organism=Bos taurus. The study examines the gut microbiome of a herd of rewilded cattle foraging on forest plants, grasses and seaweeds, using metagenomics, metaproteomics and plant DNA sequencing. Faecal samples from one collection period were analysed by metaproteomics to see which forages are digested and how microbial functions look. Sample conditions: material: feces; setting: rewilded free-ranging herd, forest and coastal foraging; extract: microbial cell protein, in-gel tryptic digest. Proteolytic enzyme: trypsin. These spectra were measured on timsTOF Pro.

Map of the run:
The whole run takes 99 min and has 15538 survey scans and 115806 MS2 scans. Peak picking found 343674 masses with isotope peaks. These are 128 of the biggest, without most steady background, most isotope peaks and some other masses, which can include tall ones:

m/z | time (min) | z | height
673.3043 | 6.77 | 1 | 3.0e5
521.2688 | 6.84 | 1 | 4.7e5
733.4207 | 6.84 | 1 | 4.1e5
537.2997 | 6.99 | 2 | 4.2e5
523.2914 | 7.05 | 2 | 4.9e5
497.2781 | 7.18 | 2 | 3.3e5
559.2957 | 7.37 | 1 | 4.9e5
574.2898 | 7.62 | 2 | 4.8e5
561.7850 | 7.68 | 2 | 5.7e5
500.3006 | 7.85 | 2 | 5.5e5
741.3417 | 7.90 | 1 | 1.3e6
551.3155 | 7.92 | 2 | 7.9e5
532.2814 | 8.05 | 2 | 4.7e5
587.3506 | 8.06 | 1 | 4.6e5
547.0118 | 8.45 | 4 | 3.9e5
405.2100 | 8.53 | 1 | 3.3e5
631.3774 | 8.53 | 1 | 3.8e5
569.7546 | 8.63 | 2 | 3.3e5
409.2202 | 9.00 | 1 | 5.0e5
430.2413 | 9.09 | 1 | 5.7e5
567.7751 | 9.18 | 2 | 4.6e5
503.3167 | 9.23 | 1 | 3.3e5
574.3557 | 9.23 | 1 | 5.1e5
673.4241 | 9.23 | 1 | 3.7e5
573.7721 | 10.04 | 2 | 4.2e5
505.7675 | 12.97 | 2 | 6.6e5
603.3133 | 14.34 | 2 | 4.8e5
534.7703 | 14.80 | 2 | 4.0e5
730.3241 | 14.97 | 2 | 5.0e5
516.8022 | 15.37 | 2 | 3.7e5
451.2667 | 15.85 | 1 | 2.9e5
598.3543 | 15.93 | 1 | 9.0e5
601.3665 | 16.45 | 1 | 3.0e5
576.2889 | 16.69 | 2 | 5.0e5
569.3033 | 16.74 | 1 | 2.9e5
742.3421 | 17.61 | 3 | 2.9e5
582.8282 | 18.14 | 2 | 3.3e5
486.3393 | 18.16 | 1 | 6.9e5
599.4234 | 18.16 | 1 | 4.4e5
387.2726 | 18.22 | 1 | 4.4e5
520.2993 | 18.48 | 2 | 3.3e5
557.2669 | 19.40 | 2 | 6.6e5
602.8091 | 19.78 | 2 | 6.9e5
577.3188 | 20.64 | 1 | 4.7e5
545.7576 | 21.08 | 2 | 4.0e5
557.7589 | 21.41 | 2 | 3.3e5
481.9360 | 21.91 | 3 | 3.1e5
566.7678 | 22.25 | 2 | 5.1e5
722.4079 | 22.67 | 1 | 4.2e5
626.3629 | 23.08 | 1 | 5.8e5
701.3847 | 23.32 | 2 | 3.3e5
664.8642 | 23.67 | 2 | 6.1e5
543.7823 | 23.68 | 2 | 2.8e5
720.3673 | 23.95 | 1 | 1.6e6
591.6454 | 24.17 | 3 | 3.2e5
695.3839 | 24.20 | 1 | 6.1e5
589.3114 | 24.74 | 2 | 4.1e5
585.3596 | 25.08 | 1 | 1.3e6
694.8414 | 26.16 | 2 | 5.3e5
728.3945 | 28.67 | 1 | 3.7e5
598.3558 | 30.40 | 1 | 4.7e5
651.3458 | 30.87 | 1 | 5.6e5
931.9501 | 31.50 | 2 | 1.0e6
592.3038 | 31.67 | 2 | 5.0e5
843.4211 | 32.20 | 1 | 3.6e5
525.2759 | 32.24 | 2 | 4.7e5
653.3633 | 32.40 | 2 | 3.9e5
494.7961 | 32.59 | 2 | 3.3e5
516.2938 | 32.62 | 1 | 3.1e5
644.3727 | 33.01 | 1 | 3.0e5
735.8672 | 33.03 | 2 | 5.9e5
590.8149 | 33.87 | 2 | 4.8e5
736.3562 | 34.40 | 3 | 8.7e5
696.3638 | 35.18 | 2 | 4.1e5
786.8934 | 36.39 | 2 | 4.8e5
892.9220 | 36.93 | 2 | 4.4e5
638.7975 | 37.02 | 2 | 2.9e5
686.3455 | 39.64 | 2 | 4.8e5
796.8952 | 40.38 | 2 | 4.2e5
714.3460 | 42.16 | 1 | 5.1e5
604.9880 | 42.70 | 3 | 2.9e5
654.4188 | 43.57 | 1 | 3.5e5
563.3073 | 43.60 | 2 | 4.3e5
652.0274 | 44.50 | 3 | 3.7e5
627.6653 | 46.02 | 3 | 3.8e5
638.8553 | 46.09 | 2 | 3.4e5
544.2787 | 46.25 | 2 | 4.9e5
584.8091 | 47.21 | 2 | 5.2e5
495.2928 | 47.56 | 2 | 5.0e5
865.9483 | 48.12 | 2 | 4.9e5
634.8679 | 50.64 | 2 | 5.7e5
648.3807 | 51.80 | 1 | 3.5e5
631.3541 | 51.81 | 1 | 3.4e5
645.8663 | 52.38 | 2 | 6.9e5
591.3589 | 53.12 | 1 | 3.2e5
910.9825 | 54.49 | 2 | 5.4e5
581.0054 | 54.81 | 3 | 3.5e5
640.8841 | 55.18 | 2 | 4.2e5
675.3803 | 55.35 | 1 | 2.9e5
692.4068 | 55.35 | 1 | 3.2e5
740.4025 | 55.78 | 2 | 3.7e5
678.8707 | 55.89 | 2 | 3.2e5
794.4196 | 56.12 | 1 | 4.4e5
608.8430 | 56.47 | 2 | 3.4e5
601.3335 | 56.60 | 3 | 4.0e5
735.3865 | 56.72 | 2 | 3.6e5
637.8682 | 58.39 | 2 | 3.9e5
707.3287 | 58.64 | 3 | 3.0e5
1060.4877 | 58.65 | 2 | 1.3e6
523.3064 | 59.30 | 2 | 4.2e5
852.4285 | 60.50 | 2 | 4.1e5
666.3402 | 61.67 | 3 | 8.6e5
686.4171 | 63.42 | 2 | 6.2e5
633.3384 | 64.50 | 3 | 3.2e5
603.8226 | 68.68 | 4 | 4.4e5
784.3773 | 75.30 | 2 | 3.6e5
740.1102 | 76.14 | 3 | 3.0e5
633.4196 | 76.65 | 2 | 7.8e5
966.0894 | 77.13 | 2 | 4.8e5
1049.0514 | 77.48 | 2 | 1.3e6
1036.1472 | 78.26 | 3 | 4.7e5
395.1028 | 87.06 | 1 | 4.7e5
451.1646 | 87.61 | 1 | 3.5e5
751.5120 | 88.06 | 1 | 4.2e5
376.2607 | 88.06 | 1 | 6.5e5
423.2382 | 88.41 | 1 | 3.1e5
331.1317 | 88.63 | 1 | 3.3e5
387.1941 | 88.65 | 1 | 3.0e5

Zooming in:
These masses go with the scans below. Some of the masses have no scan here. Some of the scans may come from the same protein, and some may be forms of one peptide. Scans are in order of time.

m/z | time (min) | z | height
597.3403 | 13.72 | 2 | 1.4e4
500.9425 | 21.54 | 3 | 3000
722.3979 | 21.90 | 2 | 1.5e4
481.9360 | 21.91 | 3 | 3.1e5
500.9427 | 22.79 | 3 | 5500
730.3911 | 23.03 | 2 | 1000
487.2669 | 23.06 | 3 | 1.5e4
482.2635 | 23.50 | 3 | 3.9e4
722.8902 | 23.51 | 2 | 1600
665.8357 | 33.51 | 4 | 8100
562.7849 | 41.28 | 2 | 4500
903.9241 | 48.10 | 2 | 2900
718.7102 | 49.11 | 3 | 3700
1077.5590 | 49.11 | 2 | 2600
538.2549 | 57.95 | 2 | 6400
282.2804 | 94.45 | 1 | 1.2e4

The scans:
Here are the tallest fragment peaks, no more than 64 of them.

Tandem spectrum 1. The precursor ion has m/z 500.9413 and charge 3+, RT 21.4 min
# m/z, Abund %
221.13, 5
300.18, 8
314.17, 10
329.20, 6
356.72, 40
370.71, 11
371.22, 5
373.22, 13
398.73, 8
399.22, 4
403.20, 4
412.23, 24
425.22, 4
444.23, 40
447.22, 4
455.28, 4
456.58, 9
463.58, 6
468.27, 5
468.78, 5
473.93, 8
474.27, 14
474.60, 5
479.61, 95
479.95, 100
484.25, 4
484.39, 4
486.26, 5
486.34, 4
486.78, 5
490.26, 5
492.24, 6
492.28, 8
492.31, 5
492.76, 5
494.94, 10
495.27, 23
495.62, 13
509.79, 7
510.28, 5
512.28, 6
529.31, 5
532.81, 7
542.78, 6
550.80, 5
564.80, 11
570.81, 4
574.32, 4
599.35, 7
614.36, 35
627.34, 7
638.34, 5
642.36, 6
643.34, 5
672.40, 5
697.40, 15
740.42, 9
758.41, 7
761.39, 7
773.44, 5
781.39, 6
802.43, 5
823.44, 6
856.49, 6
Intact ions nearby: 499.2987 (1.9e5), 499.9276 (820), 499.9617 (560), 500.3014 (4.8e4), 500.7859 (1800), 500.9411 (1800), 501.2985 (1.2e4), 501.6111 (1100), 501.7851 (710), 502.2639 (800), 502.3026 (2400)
Candidate: none found

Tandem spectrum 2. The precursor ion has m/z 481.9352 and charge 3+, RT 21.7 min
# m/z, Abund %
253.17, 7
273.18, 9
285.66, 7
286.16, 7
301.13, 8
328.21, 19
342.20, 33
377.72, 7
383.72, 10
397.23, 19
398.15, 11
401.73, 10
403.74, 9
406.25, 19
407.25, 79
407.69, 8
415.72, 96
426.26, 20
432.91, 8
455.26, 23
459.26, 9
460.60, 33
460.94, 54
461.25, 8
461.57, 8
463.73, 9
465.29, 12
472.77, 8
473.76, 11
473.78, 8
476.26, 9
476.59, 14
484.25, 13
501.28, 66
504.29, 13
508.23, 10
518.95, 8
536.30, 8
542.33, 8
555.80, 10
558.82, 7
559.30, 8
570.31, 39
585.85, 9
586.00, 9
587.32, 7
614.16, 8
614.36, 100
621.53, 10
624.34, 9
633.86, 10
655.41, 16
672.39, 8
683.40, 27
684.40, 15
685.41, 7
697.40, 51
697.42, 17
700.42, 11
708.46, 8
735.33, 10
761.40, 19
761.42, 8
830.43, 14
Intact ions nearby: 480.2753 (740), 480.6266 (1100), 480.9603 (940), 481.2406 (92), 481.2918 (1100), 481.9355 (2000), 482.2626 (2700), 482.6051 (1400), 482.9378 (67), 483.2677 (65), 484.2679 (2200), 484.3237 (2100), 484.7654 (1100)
Candidate: IRHYLM(ox)LQTPR
Reliability: confident
Source protein: MGC140461 protein (MGC140461, A4IF76)
Peaks accounted for: 501.28 -> y4; 614.36 -> y5; 761.40 -> y6; 407.25 -> b3; 570.31 -> b4; 285.66 -> b4(2+); 683.40 -> b5; 342.20 -> b5(2+); 830.43 -> b6; 415.72 -> b6(2+); 536.30 -> b8(2+); 484.25 -> y4-17; 697.40 -> y6-64; 253.17 -> b2-17; 655.41 -> a5; 460.60 -> parent-64(3+); 476.26 -> parent-17(3+); 301.13 -> internal HY; 460.94 -> parent-64(3+) 13C; 476.59 -> parent-17(3+) 13C

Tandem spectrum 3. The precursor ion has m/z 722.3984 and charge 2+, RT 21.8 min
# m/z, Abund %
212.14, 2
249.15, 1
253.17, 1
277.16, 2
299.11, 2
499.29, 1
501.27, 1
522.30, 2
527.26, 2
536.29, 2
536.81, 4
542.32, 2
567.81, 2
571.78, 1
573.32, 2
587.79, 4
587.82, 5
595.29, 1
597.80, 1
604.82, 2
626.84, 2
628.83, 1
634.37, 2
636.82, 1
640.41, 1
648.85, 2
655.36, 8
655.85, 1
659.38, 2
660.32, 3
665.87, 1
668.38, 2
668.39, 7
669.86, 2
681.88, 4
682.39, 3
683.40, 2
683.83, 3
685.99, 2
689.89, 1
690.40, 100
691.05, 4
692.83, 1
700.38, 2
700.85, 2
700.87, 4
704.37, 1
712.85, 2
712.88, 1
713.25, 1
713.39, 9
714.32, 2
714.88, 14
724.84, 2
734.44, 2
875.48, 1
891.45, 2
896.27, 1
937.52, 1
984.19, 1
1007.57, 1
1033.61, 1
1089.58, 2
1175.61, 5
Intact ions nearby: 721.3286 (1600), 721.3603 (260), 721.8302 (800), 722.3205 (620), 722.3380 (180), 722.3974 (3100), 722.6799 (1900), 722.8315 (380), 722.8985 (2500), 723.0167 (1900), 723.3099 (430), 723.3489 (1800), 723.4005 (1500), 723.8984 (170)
Candidate: IRHYLM(ox)LQTPR
Reliability: fairly confident
Source protein: MGC140461 protein (MGC140461, A4IF76)
Peaks accounted for: 501.27 -> y4; 587.82 -> y9(2+); 683.40 -> b5; 536.29 -> b8(2+); 253.17 -> b2-17; 690.40 -> parent-64(2+); 713.39 -> parent-18(2+)

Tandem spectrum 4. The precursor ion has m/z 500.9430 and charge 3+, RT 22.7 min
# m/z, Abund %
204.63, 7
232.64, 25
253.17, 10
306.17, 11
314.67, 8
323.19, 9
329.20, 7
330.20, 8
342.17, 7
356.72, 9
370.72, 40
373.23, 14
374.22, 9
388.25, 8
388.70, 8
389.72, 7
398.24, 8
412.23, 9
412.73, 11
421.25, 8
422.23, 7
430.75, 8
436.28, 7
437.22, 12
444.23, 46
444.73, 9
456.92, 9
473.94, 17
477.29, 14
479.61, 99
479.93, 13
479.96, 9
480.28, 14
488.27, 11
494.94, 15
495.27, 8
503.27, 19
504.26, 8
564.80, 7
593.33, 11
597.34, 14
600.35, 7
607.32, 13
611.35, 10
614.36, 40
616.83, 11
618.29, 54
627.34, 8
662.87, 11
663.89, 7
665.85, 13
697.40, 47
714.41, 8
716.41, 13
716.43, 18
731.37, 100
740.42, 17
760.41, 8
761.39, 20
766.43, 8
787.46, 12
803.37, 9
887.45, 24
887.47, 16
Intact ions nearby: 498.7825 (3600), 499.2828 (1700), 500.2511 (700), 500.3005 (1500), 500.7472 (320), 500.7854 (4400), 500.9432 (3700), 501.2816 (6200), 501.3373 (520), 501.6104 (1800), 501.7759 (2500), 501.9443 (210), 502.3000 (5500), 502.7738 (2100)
Candidate: IRH(cam)YLM(ox)LQTPR
Reliability: tentative
Could also be: (cam)-IRHYLM(ox)LQTPR - doubtful
The fragments leave the site open.
Source protein: MGC140461 protein (MGC140461, A4IF76), if the peptide is right
Peaks accounted for under the best match: 614.36 -> y5; 761.39 -> y6; 232.64 -> b3(2+); 627.34 -> b4; 740.42 -> b5; 370.72 -> b5(2+); 887.45 -> b6; 444.23 -> b6(2+); 564.80 -> b8(2+); 597.34 -> y5-17; 697.40 -> y6-64; 607.32 -> y9-18(2+); 253.17 -> b2-17; 436.28 -> a3; 479.61 -> parent-64(3+); 494.94 -> parent-18(3+); 495.27 -> parent-17(3+)

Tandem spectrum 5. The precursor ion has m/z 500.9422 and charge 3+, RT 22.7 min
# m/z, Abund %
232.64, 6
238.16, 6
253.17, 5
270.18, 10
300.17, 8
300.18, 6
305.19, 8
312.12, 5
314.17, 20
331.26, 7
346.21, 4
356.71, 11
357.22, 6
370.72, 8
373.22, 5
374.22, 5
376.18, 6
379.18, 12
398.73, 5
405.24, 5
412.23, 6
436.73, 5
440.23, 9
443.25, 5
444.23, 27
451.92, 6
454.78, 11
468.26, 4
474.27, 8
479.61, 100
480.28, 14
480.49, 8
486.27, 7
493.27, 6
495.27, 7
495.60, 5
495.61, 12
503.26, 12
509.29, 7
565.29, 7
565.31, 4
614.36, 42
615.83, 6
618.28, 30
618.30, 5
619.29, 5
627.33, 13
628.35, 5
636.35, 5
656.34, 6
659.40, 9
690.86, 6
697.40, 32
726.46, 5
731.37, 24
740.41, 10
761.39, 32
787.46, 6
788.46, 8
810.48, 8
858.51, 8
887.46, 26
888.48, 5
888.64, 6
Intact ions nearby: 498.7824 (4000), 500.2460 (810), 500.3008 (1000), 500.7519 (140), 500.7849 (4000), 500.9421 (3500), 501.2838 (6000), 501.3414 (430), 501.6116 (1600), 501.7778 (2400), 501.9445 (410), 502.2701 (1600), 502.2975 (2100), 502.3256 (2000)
Candidate: IRH(cam)YLM(ox)LQTPR
Reliability: doubtful
Could also be: (cam)-IRHYLM(ox)LQTPR - doubtful
The fragments leave the site open.
Source protein: MGC140461 protein (MGC140461, A4IF76), if the peptide is right
Peaks accounted for under the best match: 373.22 -> y3; 614.36 -> y5; 761.39 -> y6; 232.64 -> b3(2+); 627.33 -> b4; 314.17 -> b4(2+); 740.41 -> b5; 370.72 -> b5(2+); 887.46 -> b6; 444.23 -> b6(2+); 697.40 -> y6-64; 810.48 -> y7-64; 253.17 -> b2-17; 479.61 -> parent-64(3+); 495.27 -> parent-17(3+)

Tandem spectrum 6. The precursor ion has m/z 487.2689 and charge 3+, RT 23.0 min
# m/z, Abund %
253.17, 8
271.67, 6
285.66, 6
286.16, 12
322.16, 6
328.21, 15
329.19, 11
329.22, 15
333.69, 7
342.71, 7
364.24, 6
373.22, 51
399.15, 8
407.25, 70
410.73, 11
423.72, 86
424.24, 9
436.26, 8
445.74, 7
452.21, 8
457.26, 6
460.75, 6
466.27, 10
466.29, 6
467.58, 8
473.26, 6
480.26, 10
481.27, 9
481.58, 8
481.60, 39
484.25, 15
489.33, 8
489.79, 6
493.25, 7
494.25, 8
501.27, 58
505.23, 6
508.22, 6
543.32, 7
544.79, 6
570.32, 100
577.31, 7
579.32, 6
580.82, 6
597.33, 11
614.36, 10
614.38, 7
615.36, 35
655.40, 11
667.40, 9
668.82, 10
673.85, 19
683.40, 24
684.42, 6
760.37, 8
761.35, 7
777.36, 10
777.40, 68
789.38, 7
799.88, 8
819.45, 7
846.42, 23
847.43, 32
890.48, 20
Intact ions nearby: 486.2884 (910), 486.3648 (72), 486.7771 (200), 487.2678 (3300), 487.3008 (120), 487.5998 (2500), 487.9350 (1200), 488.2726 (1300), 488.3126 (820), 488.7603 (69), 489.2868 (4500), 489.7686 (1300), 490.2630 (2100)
Relative to scan 2, the neutral mass is about 16.00 Da heavier. Recurring here: that scan's b3, b4, b4(2+), b5, y4 and y5. Moved by the same mass, divided by the ion's charge: that scan's b6 to 846.42, b6(2+) to 423.72, y6 to 777.40.
Candidate: IRHYLM(diox)LQTPR
Reliability: fairly confident
Source protein: MGC140461 protein (MGC140461, A4IF76)
Peaks accounted for: 373.22 -> y3; 501.27 -> y4; 614.36 -> y5; 777.40 -> y6; 890.48 -> y7; 445.74 -> y7(2+); 673.85 -> y10(2+); 407.25 -> b3; 570.32 -> b4; 285.66 -> b4(2+); 683.40 -> b5; 846.42 -> b6; 423.72 -> b6(2+); 480.26 -> b7(2+); 484.25 -> y4-17; 597.33 -> y5-17; 760.37 -> y6-17; 253.17 -> b2-17; 333.69 -> b5-17(2+); 655.40 -> a5; 481.27 -> parent-18(3+); 481.58 -> parent-17(3+)

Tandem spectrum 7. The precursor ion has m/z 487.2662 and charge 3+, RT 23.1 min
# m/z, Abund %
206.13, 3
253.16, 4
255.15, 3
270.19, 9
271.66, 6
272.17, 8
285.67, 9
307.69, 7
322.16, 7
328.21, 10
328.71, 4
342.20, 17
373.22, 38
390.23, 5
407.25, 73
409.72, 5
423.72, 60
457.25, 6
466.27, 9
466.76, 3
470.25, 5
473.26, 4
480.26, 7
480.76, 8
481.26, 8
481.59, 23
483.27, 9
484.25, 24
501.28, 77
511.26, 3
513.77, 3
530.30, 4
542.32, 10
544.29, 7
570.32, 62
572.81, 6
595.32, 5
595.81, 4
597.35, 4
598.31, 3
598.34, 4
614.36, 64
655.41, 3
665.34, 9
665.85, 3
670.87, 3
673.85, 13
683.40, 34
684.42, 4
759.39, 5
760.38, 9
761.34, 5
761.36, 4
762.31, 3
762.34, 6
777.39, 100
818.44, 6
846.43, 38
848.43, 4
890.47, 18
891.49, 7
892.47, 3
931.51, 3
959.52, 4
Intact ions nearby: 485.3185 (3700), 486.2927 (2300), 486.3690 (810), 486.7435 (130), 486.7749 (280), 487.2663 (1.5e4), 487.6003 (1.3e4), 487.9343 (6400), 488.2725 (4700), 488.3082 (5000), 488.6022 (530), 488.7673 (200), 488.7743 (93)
The same precursor as scan 6 and at about the same time. Recurring here: that scan's b6(2+), b7(2+), y3, y4, y5, y6, y7 and y10(2+).
Candidate: IRHYLM(diox)LQTPR
Reliability: fairly confident
Source protein: MGC140461 protein (MGC140461, A4IF76)
Peaks accounted for: 272.17 -> y2; 373.22 -> y3; 501.28 -> y4; 614.36 -> y5; 307.69 -> y5(2+); 777.39 -> y6; 890.47 -> y7; 595.81 -> y9(2+); 673.85 -> y10(2+); 270.19 -> b2; 407.25 -> b3; 570.32 -> b4; 285.67 -> b4(2+); 683.40 -> b5; 342.20 -> b5(2+); 846.43 -> b6; 423.72 -> b6(2+); 959.52 -> b7; 480.26 -> b7(2+); 544.29 -> b8(2+); 255.15 -> y2-17; 483.27 -> y4-18; 484.25 -> y4-17; 597.35 -> y5-17; 759.39 -> y6-18; 760.38 -> y6-17; 665.34 -> y10-17(2+); 253.16 -> b2-17; 390.23 -> b3-17; 542.32 -> a4; 655.41 -> a5; 818.44 -> a6; 481.26 -> parent-18(3+); 481.59 -> parent-17(3+)

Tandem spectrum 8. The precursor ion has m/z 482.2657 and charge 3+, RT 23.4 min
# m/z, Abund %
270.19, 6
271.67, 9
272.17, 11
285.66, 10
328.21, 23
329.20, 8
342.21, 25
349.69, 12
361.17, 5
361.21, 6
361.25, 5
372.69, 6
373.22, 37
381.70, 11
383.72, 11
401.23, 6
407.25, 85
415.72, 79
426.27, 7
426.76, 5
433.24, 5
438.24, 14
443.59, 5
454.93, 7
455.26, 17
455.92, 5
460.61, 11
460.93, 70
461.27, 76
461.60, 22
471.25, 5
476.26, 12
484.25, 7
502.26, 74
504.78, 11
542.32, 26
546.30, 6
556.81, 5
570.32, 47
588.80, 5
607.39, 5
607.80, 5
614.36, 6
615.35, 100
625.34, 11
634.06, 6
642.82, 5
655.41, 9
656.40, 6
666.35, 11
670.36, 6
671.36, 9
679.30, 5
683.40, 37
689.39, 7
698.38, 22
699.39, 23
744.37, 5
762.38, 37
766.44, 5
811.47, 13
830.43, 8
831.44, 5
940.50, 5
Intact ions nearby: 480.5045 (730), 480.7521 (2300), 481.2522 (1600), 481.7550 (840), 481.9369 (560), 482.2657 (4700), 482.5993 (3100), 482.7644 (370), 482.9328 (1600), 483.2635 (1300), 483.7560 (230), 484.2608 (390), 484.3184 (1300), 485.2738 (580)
Compared with scan 2, the neutral mass is about 0.99 Da heavier. Shared peaks include scan 2's b3, b4, b4(2+), b5, b5(2+), b6 and b6(2+). Shifted by that mass: scan 2's y4 to 502.26, y5 to 615.35, y6 to 762.38.
Candidate: IRHYLM(ox)LQ(deam)TPR
Reliability: confident
Source protein: MGC140461 protein (MGC140461, A4IF76)
Peaks accounted for: 272.17 -> y2; 373.22 -> y3; 502.26 -> y4; 615.35 -> y5; 762.38 -> y6; 381.70 -> y6(2+); 438.24 -> y7(2+); 666.35 -> y10(2+); 270.19 -> b2; 407.25 -> b3; 570.32 -> b4; 285.66 -> b4(2+); 683.40 -> b5; 342.21 -> b5(2+); 830.43 -> b6; 415.72 -> b6(2+); 484.25 -> y4-18; 698.38 -> y6-64; 744.37 -> y6-18; 349.69 -> y6-64(2+); 372.69 -> y6-18(2+); 811.47 -> y7-64; 766.44 -> b6-64; 542.32 -> a4; 655.41 -> a5; 460.93 -> parent-64(3+); 476.26 -> parent-18(3+); 461.27 -> parent-64(3+) 13C

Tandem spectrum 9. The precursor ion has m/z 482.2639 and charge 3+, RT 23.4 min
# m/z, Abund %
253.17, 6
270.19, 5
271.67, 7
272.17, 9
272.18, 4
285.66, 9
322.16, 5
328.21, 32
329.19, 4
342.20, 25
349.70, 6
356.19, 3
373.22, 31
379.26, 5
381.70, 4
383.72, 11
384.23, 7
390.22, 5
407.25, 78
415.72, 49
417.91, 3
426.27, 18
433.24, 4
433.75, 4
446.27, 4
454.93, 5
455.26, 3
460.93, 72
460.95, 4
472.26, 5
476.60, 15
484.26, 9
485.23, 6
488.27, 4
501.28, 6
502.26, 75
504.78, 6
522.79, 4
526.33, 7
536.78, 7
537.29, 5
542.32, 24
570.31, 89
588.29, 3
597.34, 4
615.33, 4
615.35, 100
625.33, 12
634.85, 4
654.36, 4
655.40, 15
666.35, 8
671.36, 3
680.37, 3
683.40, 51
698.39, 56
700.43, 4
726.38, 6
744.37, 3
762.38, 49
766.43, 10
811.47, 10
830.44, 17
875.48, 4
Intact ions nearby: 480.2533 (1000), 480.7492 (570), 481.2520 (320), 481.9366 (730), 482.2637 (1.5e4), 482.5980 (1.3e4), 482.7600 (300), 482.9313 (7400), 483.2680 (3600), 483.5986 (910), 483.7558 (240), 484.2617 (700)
Same precursor as scan 8 and at about the same time. The peaks in common include scan 8's b6(2+), y2, y3, y4, y5, y6, y6(2+) and y10(2+).
Candidate: IRHYLM(ox)LQ(deam)TPR
Reliability: confident
Source protein: MGC140461 protein (MGC140461, A4IF76)
Peaks accounted for: 272.17 -> y2; 373.22 -> y3; 502.26 -> y4; 615.35 -> y5; 762.38 -> y6; 381.70 -> y6(2+); 875.48 -> y7; 588.29 -> y9(2+); 666.35 -> y10(2+); 270.19 -> b2; 407.25 -> b3; 570.31 -> b4; 285.66 -> b4(2+); 683.40 -> b5; 342.20 -> b5(2+); 830.44 -> b6; 415.72 -> b6(2+); 472.26 -> b7(2+); 536.78 -> b8(2+); 356.19 -> y3-17; 484.26 -> y4-18; 485.23 -> y4-17; 597.34 -> y5-18; 698.39 -> y6-64; 744.37 -> y6-18; 349.70 -> y6-64(2+); 811.47 -> y7-64; 253.17 -> b2-17; 390.22 -> b3-17; 766.43 -> b6-64; 379.26 -> a3; 542.32 -> a4; 655.40 -> a5; 460.93 -> parent-64(3+); 476.60 -> parent-17(3+)

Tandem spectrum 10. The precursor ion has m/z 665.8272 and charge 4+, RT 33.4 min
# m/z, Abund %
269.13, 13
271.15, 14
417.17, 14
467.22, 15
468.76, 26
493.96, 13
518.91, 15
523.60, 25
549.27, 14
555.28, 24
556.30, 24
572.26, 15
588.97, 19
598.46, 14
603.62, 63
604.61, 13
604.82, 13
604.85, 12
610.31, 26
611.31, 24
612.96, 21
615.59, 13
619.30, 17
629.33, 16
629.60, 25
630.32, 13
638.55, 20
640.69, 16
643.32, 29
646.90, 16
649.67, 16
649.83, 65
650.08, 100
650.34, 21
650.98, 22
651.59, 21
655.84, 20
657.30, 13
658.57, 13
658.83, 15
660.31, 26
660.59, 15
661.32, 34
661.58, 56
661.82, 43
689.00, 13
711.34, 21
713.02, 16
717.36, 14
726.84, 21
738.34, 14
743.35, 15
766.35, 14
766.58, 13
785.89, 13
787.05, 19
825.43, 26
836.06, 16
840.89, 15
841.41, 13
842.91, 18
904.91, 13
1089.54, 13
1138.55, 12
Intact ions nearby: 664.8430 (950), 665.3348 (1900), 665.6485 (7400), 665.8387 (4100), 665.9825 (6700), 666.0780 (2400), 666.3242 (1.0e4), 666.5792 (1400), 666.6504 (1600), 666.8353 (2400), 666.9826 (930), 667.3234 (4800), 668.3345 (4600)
Candidate: NRPGNALEKEVESM(ox)GAHLNAYSTR
Reliability: fairly confident
Source protein: Cytochrome b-c1 complex subunit 1, mitochondrial (UQCRC1, P31800)
Peaks accounted for: 711.34 -> y6; 1089.54 -> y10; 726.84 -> y13(2+); 840.89 -> y15(2+); 603.62 -> y16(3+); 271.15 -> b2; 610.31 -> b6; 555.28 -> b10(2+); 604.82 -> b11(2+); 612.96 -> b17(3+); 1138.55 -> y21-17(2+); 841.41 -> b16-18(2+); 649.83 -> parent-64(4+); 661.32 -> parent-18(4+); 661.58 -> parent-17(4+); 269.13 -> internal PGN; 650.08 -> parent-64(4+) 13C

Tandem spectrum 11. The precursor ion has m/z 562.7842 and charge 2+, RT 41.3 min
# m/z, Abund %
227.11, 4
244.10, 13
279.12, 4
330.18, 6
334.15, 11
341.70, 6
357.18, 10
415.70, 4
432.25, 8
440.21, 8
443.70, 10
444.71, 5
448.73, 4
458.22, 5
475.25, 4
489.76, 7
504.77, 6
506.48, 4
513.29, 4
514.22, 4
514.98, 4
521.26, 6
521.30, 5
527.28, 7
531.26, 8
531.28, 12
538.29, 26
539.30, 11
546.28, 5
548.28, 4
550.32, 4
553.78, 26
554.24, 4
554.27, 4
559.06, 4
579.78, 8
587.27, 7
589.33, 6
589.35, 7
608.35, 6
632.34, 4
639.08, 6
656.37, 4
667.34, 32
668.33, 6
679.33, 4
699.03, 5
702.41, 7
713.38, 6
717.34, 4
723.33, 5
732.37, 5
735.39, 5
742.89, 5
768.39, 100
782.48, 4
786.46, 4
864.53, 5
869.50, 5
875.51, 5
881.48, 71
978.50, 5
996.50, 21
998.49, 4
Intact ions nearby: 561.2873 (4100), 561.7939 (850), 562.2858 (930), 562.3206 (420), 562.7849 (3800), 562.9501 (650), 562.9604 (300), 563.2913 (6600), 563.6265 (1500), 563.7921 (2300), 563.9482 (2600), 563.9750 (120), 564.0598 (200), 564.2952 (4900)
Candidate: (cam)-ADLTEYLSR
Reliability: fairly confident
Source protein: Cytochrome b-c1 complex subunit 1, mitochondrial (UQCRC1, P31800)
Peaks accounted for: 538.29 -> y4; 667.34 -> y5; 768.39 -> y6; 881.48 -> y7; 996.50 -> y8; 244.10 -> b2; 357.18 -> b3; 458.22 -> b4; 587.27 -> b5; 978.50 -> y8-18; 440.21 -> b4-18; 553.78 -> parent-18(2+); 554.27 -> parent-17(2+)

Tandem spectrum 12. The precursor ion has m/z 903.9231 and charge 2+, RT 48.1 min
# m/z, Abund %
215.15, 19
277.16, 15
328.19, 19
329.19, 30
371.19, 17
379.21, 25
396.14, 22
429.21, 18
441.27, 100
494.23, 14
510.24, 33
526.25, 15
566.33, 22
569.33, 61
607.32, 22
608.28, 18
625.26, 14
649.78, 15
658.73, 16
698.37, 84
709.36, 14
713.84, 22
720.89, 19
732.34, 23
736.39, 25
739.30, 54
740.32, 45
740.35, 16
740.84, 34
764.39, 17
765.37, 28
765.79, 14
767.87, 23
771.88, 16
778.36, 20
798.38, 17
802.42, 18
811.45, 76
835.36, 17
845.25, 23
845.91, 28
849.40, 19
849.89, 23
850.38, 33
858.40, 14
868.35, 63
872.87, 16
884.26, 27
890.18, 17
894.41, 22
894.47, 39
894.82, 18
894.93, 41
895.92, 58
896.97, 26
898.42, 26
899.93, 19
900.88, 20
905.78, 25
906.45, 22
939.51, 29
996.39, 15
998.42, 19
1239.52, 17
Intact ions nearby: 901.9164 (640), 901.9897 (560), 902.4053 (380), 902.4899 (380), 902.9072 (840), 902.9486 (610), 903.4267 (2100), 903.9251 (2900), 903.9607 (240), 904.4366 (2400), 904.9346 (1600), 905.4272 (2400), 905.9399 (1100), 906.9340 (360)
Candidate: DVILQELQENDTSM(ox)R
Reliability: fairly confident
Source protein: Cytochrome b-c1 complex subunit 1, mitochondrial (UQCRC1, P31800)
Peaks accounted for: 510.24 -> y4; 625.26 -> y5; 739.30 -> y6; 868.35 -> y7; 740.35 -> y12(2+); 328.19 -> b3; 441.27 -> b4; 569.33 -> b5; 698.37 -> b6; 811.45 -> b7; 939.51 -> b8; 894.93 -> parent-18(2+); 371.19 -> internal LQE

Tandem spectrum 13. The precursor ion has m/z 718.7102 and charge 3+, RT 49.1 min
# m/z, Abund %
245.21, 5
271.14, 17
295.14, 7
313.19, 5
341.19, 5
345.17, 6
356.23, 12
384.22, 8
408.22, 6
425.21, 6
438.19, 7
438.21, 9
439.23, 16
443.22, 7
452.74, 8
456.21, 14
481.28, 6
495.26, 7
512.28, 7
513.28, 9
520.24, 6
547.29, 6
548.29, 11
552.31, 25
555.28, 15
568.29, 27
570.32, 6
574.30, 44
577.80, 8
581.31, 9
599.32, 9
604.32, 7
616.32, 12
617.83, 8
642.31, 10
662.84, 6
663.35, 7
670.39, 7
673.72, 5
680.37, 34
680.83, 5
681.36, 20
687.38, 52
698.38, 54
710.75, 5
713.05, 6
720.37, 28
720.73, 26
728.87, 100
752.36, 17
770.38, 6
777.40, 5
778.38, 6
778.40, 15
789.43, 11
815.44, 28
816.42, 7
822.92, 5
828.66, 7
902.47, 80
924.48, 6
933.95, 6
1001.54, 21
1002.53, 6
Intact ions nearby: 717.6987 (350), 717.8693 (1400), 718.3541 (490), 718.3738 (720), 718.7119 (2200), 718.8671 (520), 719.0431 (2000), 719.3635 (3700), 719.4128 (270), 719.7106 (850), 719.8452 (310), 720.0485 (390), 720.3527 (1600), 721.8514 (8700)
Candidate: AQALQSVPETQVSQLDNGLR
Reliability: confident
Source protein: Cytochrome b-c1 complex subunit 1, mitochondrial (UQCRC1, P31800)
Peaks accounted for: 574.30 -> y5; 687.38 -> y6; 815.44 -> y7; 408.22 -> y7(2+); 902.47 -> y8; 1001.54 -> y9; 728.87 -> y13(2+); 778.40 -> y14(2+); 271.14 -> b3; 384.22 -> b4; 512.28 -> b5; 599.32 -> b6; 698.38 -> b7; 924.48 -> b9; 443.22 -> y8-17(2+); 720.37 -> y13-17(2+); 495.26 -> b5-17; 581.31 -> b6-18; 680.37 -> b7-18; 681.36 -> b7-17; 670.39 -> a7; 456.21 -> internal PETQ; 555.28 -> internal PETQV; 642.31 -> internal PETQVS

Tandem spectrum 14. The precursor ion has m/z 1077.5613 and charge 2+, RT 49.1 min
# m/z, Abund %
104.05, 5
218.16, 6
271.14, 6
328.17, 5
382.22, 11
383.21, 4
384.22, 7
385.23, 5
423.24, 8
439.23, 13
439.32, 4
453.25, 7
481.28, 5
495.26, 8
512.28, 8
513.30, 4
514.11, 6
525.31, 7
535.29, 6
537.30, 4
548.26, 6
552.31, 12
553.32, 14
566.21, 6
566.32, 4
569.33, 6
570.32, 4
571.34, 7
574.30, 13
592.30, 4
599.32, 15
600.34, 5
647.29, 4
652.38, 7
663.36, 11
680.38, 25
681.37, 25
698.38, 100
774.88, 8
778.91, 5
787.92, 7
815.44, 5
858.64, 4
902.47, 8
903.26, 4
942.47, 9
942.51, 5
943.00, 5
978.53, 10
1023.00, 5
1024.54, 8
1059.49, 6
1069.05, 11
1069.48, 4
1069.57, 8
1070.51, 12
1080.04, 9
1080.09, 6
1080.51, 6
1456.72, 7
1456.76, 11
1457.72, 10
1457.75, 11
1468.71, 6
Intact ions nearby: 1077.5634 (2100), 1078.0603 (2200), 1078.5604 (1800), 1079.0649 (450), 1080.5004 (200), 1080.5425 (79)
Same neutral mass as scan 13, in a different charge state and at about the same time. Recurring here: that scan's b3, b4, b5, b6, b7, y5, y7 and y8.
Candidate: AQALQSVPETQVSQLDNGLR
Reliability: leaning
Source protein: Cytochrome b-c1 complex subunit 1, mitochondrial (UQCRC1, P31800), if the peptide is right
Peaks accounted for: 574.30 -> y5; 815.44 -> y7; 902.47 -> y8; 1456.72 -> y13; 942.51 -> y17(2+); 271.14 -> b3; 384.22 -> b4; 512.28 -> b5; 599.32 -> b6; 698.38 -> b7; 495.26 -> b5-17; 680.38 -> b7-18; 1069.05 -> parent-17(2+); 1457.72 -> y13 13C

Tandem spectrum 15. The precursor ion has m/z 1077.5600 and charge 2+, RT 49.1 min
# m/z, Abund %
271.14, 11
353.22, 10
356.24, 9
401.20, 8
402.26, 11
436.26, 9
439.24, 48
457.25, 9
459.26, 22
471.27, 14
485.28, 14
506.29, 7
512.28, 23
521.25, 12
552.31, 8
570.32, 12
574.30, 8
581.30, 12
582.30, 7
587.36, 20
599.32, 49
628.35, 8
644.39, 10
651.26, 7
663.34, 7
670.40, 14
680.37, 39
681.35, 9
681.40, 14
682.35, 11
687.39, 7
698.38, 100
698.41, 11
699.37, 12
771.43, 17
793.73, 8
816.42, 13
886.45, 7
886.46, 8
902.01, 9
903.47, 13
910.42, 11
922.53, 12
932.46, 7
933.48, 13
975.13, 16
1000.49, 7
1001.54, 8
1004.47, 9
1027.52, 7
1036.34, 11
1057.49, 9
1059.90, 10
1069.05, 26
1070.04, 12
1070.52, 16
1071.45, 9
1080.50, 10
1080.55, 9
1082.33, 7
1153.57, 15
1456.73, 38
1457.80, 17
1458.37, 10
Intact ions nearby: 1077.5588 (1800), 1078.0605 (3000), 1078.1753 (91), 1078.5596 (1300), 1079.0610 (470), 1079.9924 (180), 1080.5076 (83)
The same neutral mass as scan 13, at another charge and at about the same time. The peaks in common include that scan's b3, b5, b6, b7, y5, y6 and y9.
Candidate: AQALQSVPETQVSQLDNGLR
Reliability: fairly confident
Source protein: Cytochrome b-c1 complex subunit 1, mitochondrial (UQCRC1, P31800)
Peaks accounted for: 459.26 -> y4; 574.30 -> y5; 687.39 -> y6; 1001.54 -> y9; 1456.73 -> y13; 271.14 -> b3; 512.28 -> b5; 599.32 -> b6; 698.38 -> b7; 1153.57 -> b11; 933.48 -> y17-18(2+); 581.30 -> b6-18; 582.30 -> b6-17; 680.37 -> b7-18; 681.35 -> b7-17; 1069.05 -> parent-17(2+)

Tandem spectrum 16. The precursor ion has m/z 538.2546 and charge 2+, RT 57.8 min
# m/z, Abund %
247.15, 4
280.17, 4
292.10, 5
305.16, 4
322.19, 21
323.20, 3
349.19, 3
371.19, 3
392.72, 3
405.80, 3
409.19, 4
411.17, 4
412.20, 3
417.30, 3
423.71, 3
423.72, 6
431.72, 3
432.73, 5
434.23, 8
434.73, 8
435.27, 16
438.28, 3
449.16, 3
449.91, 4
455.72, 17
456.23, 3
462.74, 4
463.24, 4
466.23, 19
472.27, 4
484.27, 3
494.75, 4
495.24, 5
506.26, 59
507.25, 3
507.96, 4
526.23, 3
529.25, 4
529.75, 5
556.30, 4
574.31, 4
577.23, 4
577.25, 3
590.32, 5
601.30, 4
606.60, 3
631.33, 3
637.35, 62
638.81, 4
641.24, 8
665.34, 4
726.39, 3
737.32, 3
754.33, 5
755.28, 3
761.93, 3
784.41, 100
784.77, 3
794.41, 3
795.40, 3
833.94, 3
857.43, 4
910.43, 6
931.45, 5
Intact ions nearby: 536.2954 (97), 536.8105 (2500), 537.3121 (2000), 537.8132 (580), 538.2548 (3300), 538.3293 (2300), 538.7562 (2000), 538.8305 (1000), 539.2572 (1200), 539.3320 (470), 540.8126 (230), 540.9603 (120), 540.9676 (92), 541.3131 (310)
Candidate: SGM(ox)FW(ox)LRF
Reliability: fairly confident
Source protein: Cytochrome b-c1 complex subunit 1, mitochondrial (UQCRC1, P31800)
Peaks accounted for: 322.19 -> y2; 435.27 -> y3; 637.35 -> y4; 784.41 -> y5; 931.45 -> y6; 466.23 -> y6(2+); 494.75 -> y7(2+); 292.10 -> b3; 641.24 -> b5; 754.33 -> b6; 910.43 -> b7; 455.72 -> b7(2+); 305.16 -> y2-17; 434.23 -> y6-64(2+); 462.74 -> y7-64(2+); 506.26 -> parent-64(2+); 529.25 -> parent-18(2+); 529.75 -> parent-17(2+); 463.24 -> internal FW(ox)L; 434.73 -> y6-64(2+) 13C

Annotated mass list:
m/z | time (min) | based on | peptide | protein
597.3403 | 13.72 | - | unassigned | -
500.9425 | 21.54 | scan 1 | unassigned | -
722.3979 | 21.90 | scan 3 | IRHYLM(ox)LQTPR | MGC140461 protein (A4IF76)
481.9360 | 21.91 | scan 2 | IRHYLM(ox)LQTPR | MGC140461 protein (A4IF76)
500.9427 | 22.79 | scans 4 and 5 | IRH(cam)YLM(ox)LQTPR (only a guess) | MGC140461 protein (A4IF76), if the peptide is right
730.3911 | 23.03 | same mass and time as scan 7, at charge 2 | IRHYLM(diox)LQTPR | MGC140461 protein (A4IF76)
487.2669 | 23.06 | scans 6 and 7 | IRHYLM(diox)LQTPR | MGC140461 protein (A4IF76)
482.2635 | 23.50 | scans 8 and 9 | IRHYLM(ox)LQ(deam)TPR | MGC140461 protein (A4IF76)
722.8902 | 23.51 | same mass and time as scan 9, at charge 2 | IRHYLM(ox)LQ(deam)TPR | MGC140461 protein (A4IF76)
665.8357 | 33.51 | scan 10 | NRPGNALEKEVESM(ox)GAHLNAYSTR | UQCRC1
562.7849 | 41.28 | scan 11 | (cam)-ADLTEYLSR | UQCRC1
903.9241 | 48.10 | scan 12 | DVILQELQENDTSM(ox)R | UQCRC1
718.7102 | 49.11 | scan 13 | AQALQSVPETQVSQLDNGLR | UQCRC1
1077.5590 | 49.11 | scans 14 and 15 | AQALQSVPETQVSQLDNGLR | UQCRC1
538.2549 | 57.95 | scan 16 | SGM(ox)FW(ox)LRF | UQCRC1
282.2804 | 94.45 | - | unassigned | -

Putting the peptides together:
- Scans 10, 11, 12, 13, 15 and 16: 5 peptides of Cytochrome b-c1 complex subunit 1, mitochondrial (UQCRC1, P31800). These scans cover residues 39-58, 103-126, 166-180, 214-222 and 473-480 of its 480 residues. Scan 14 may belong here too.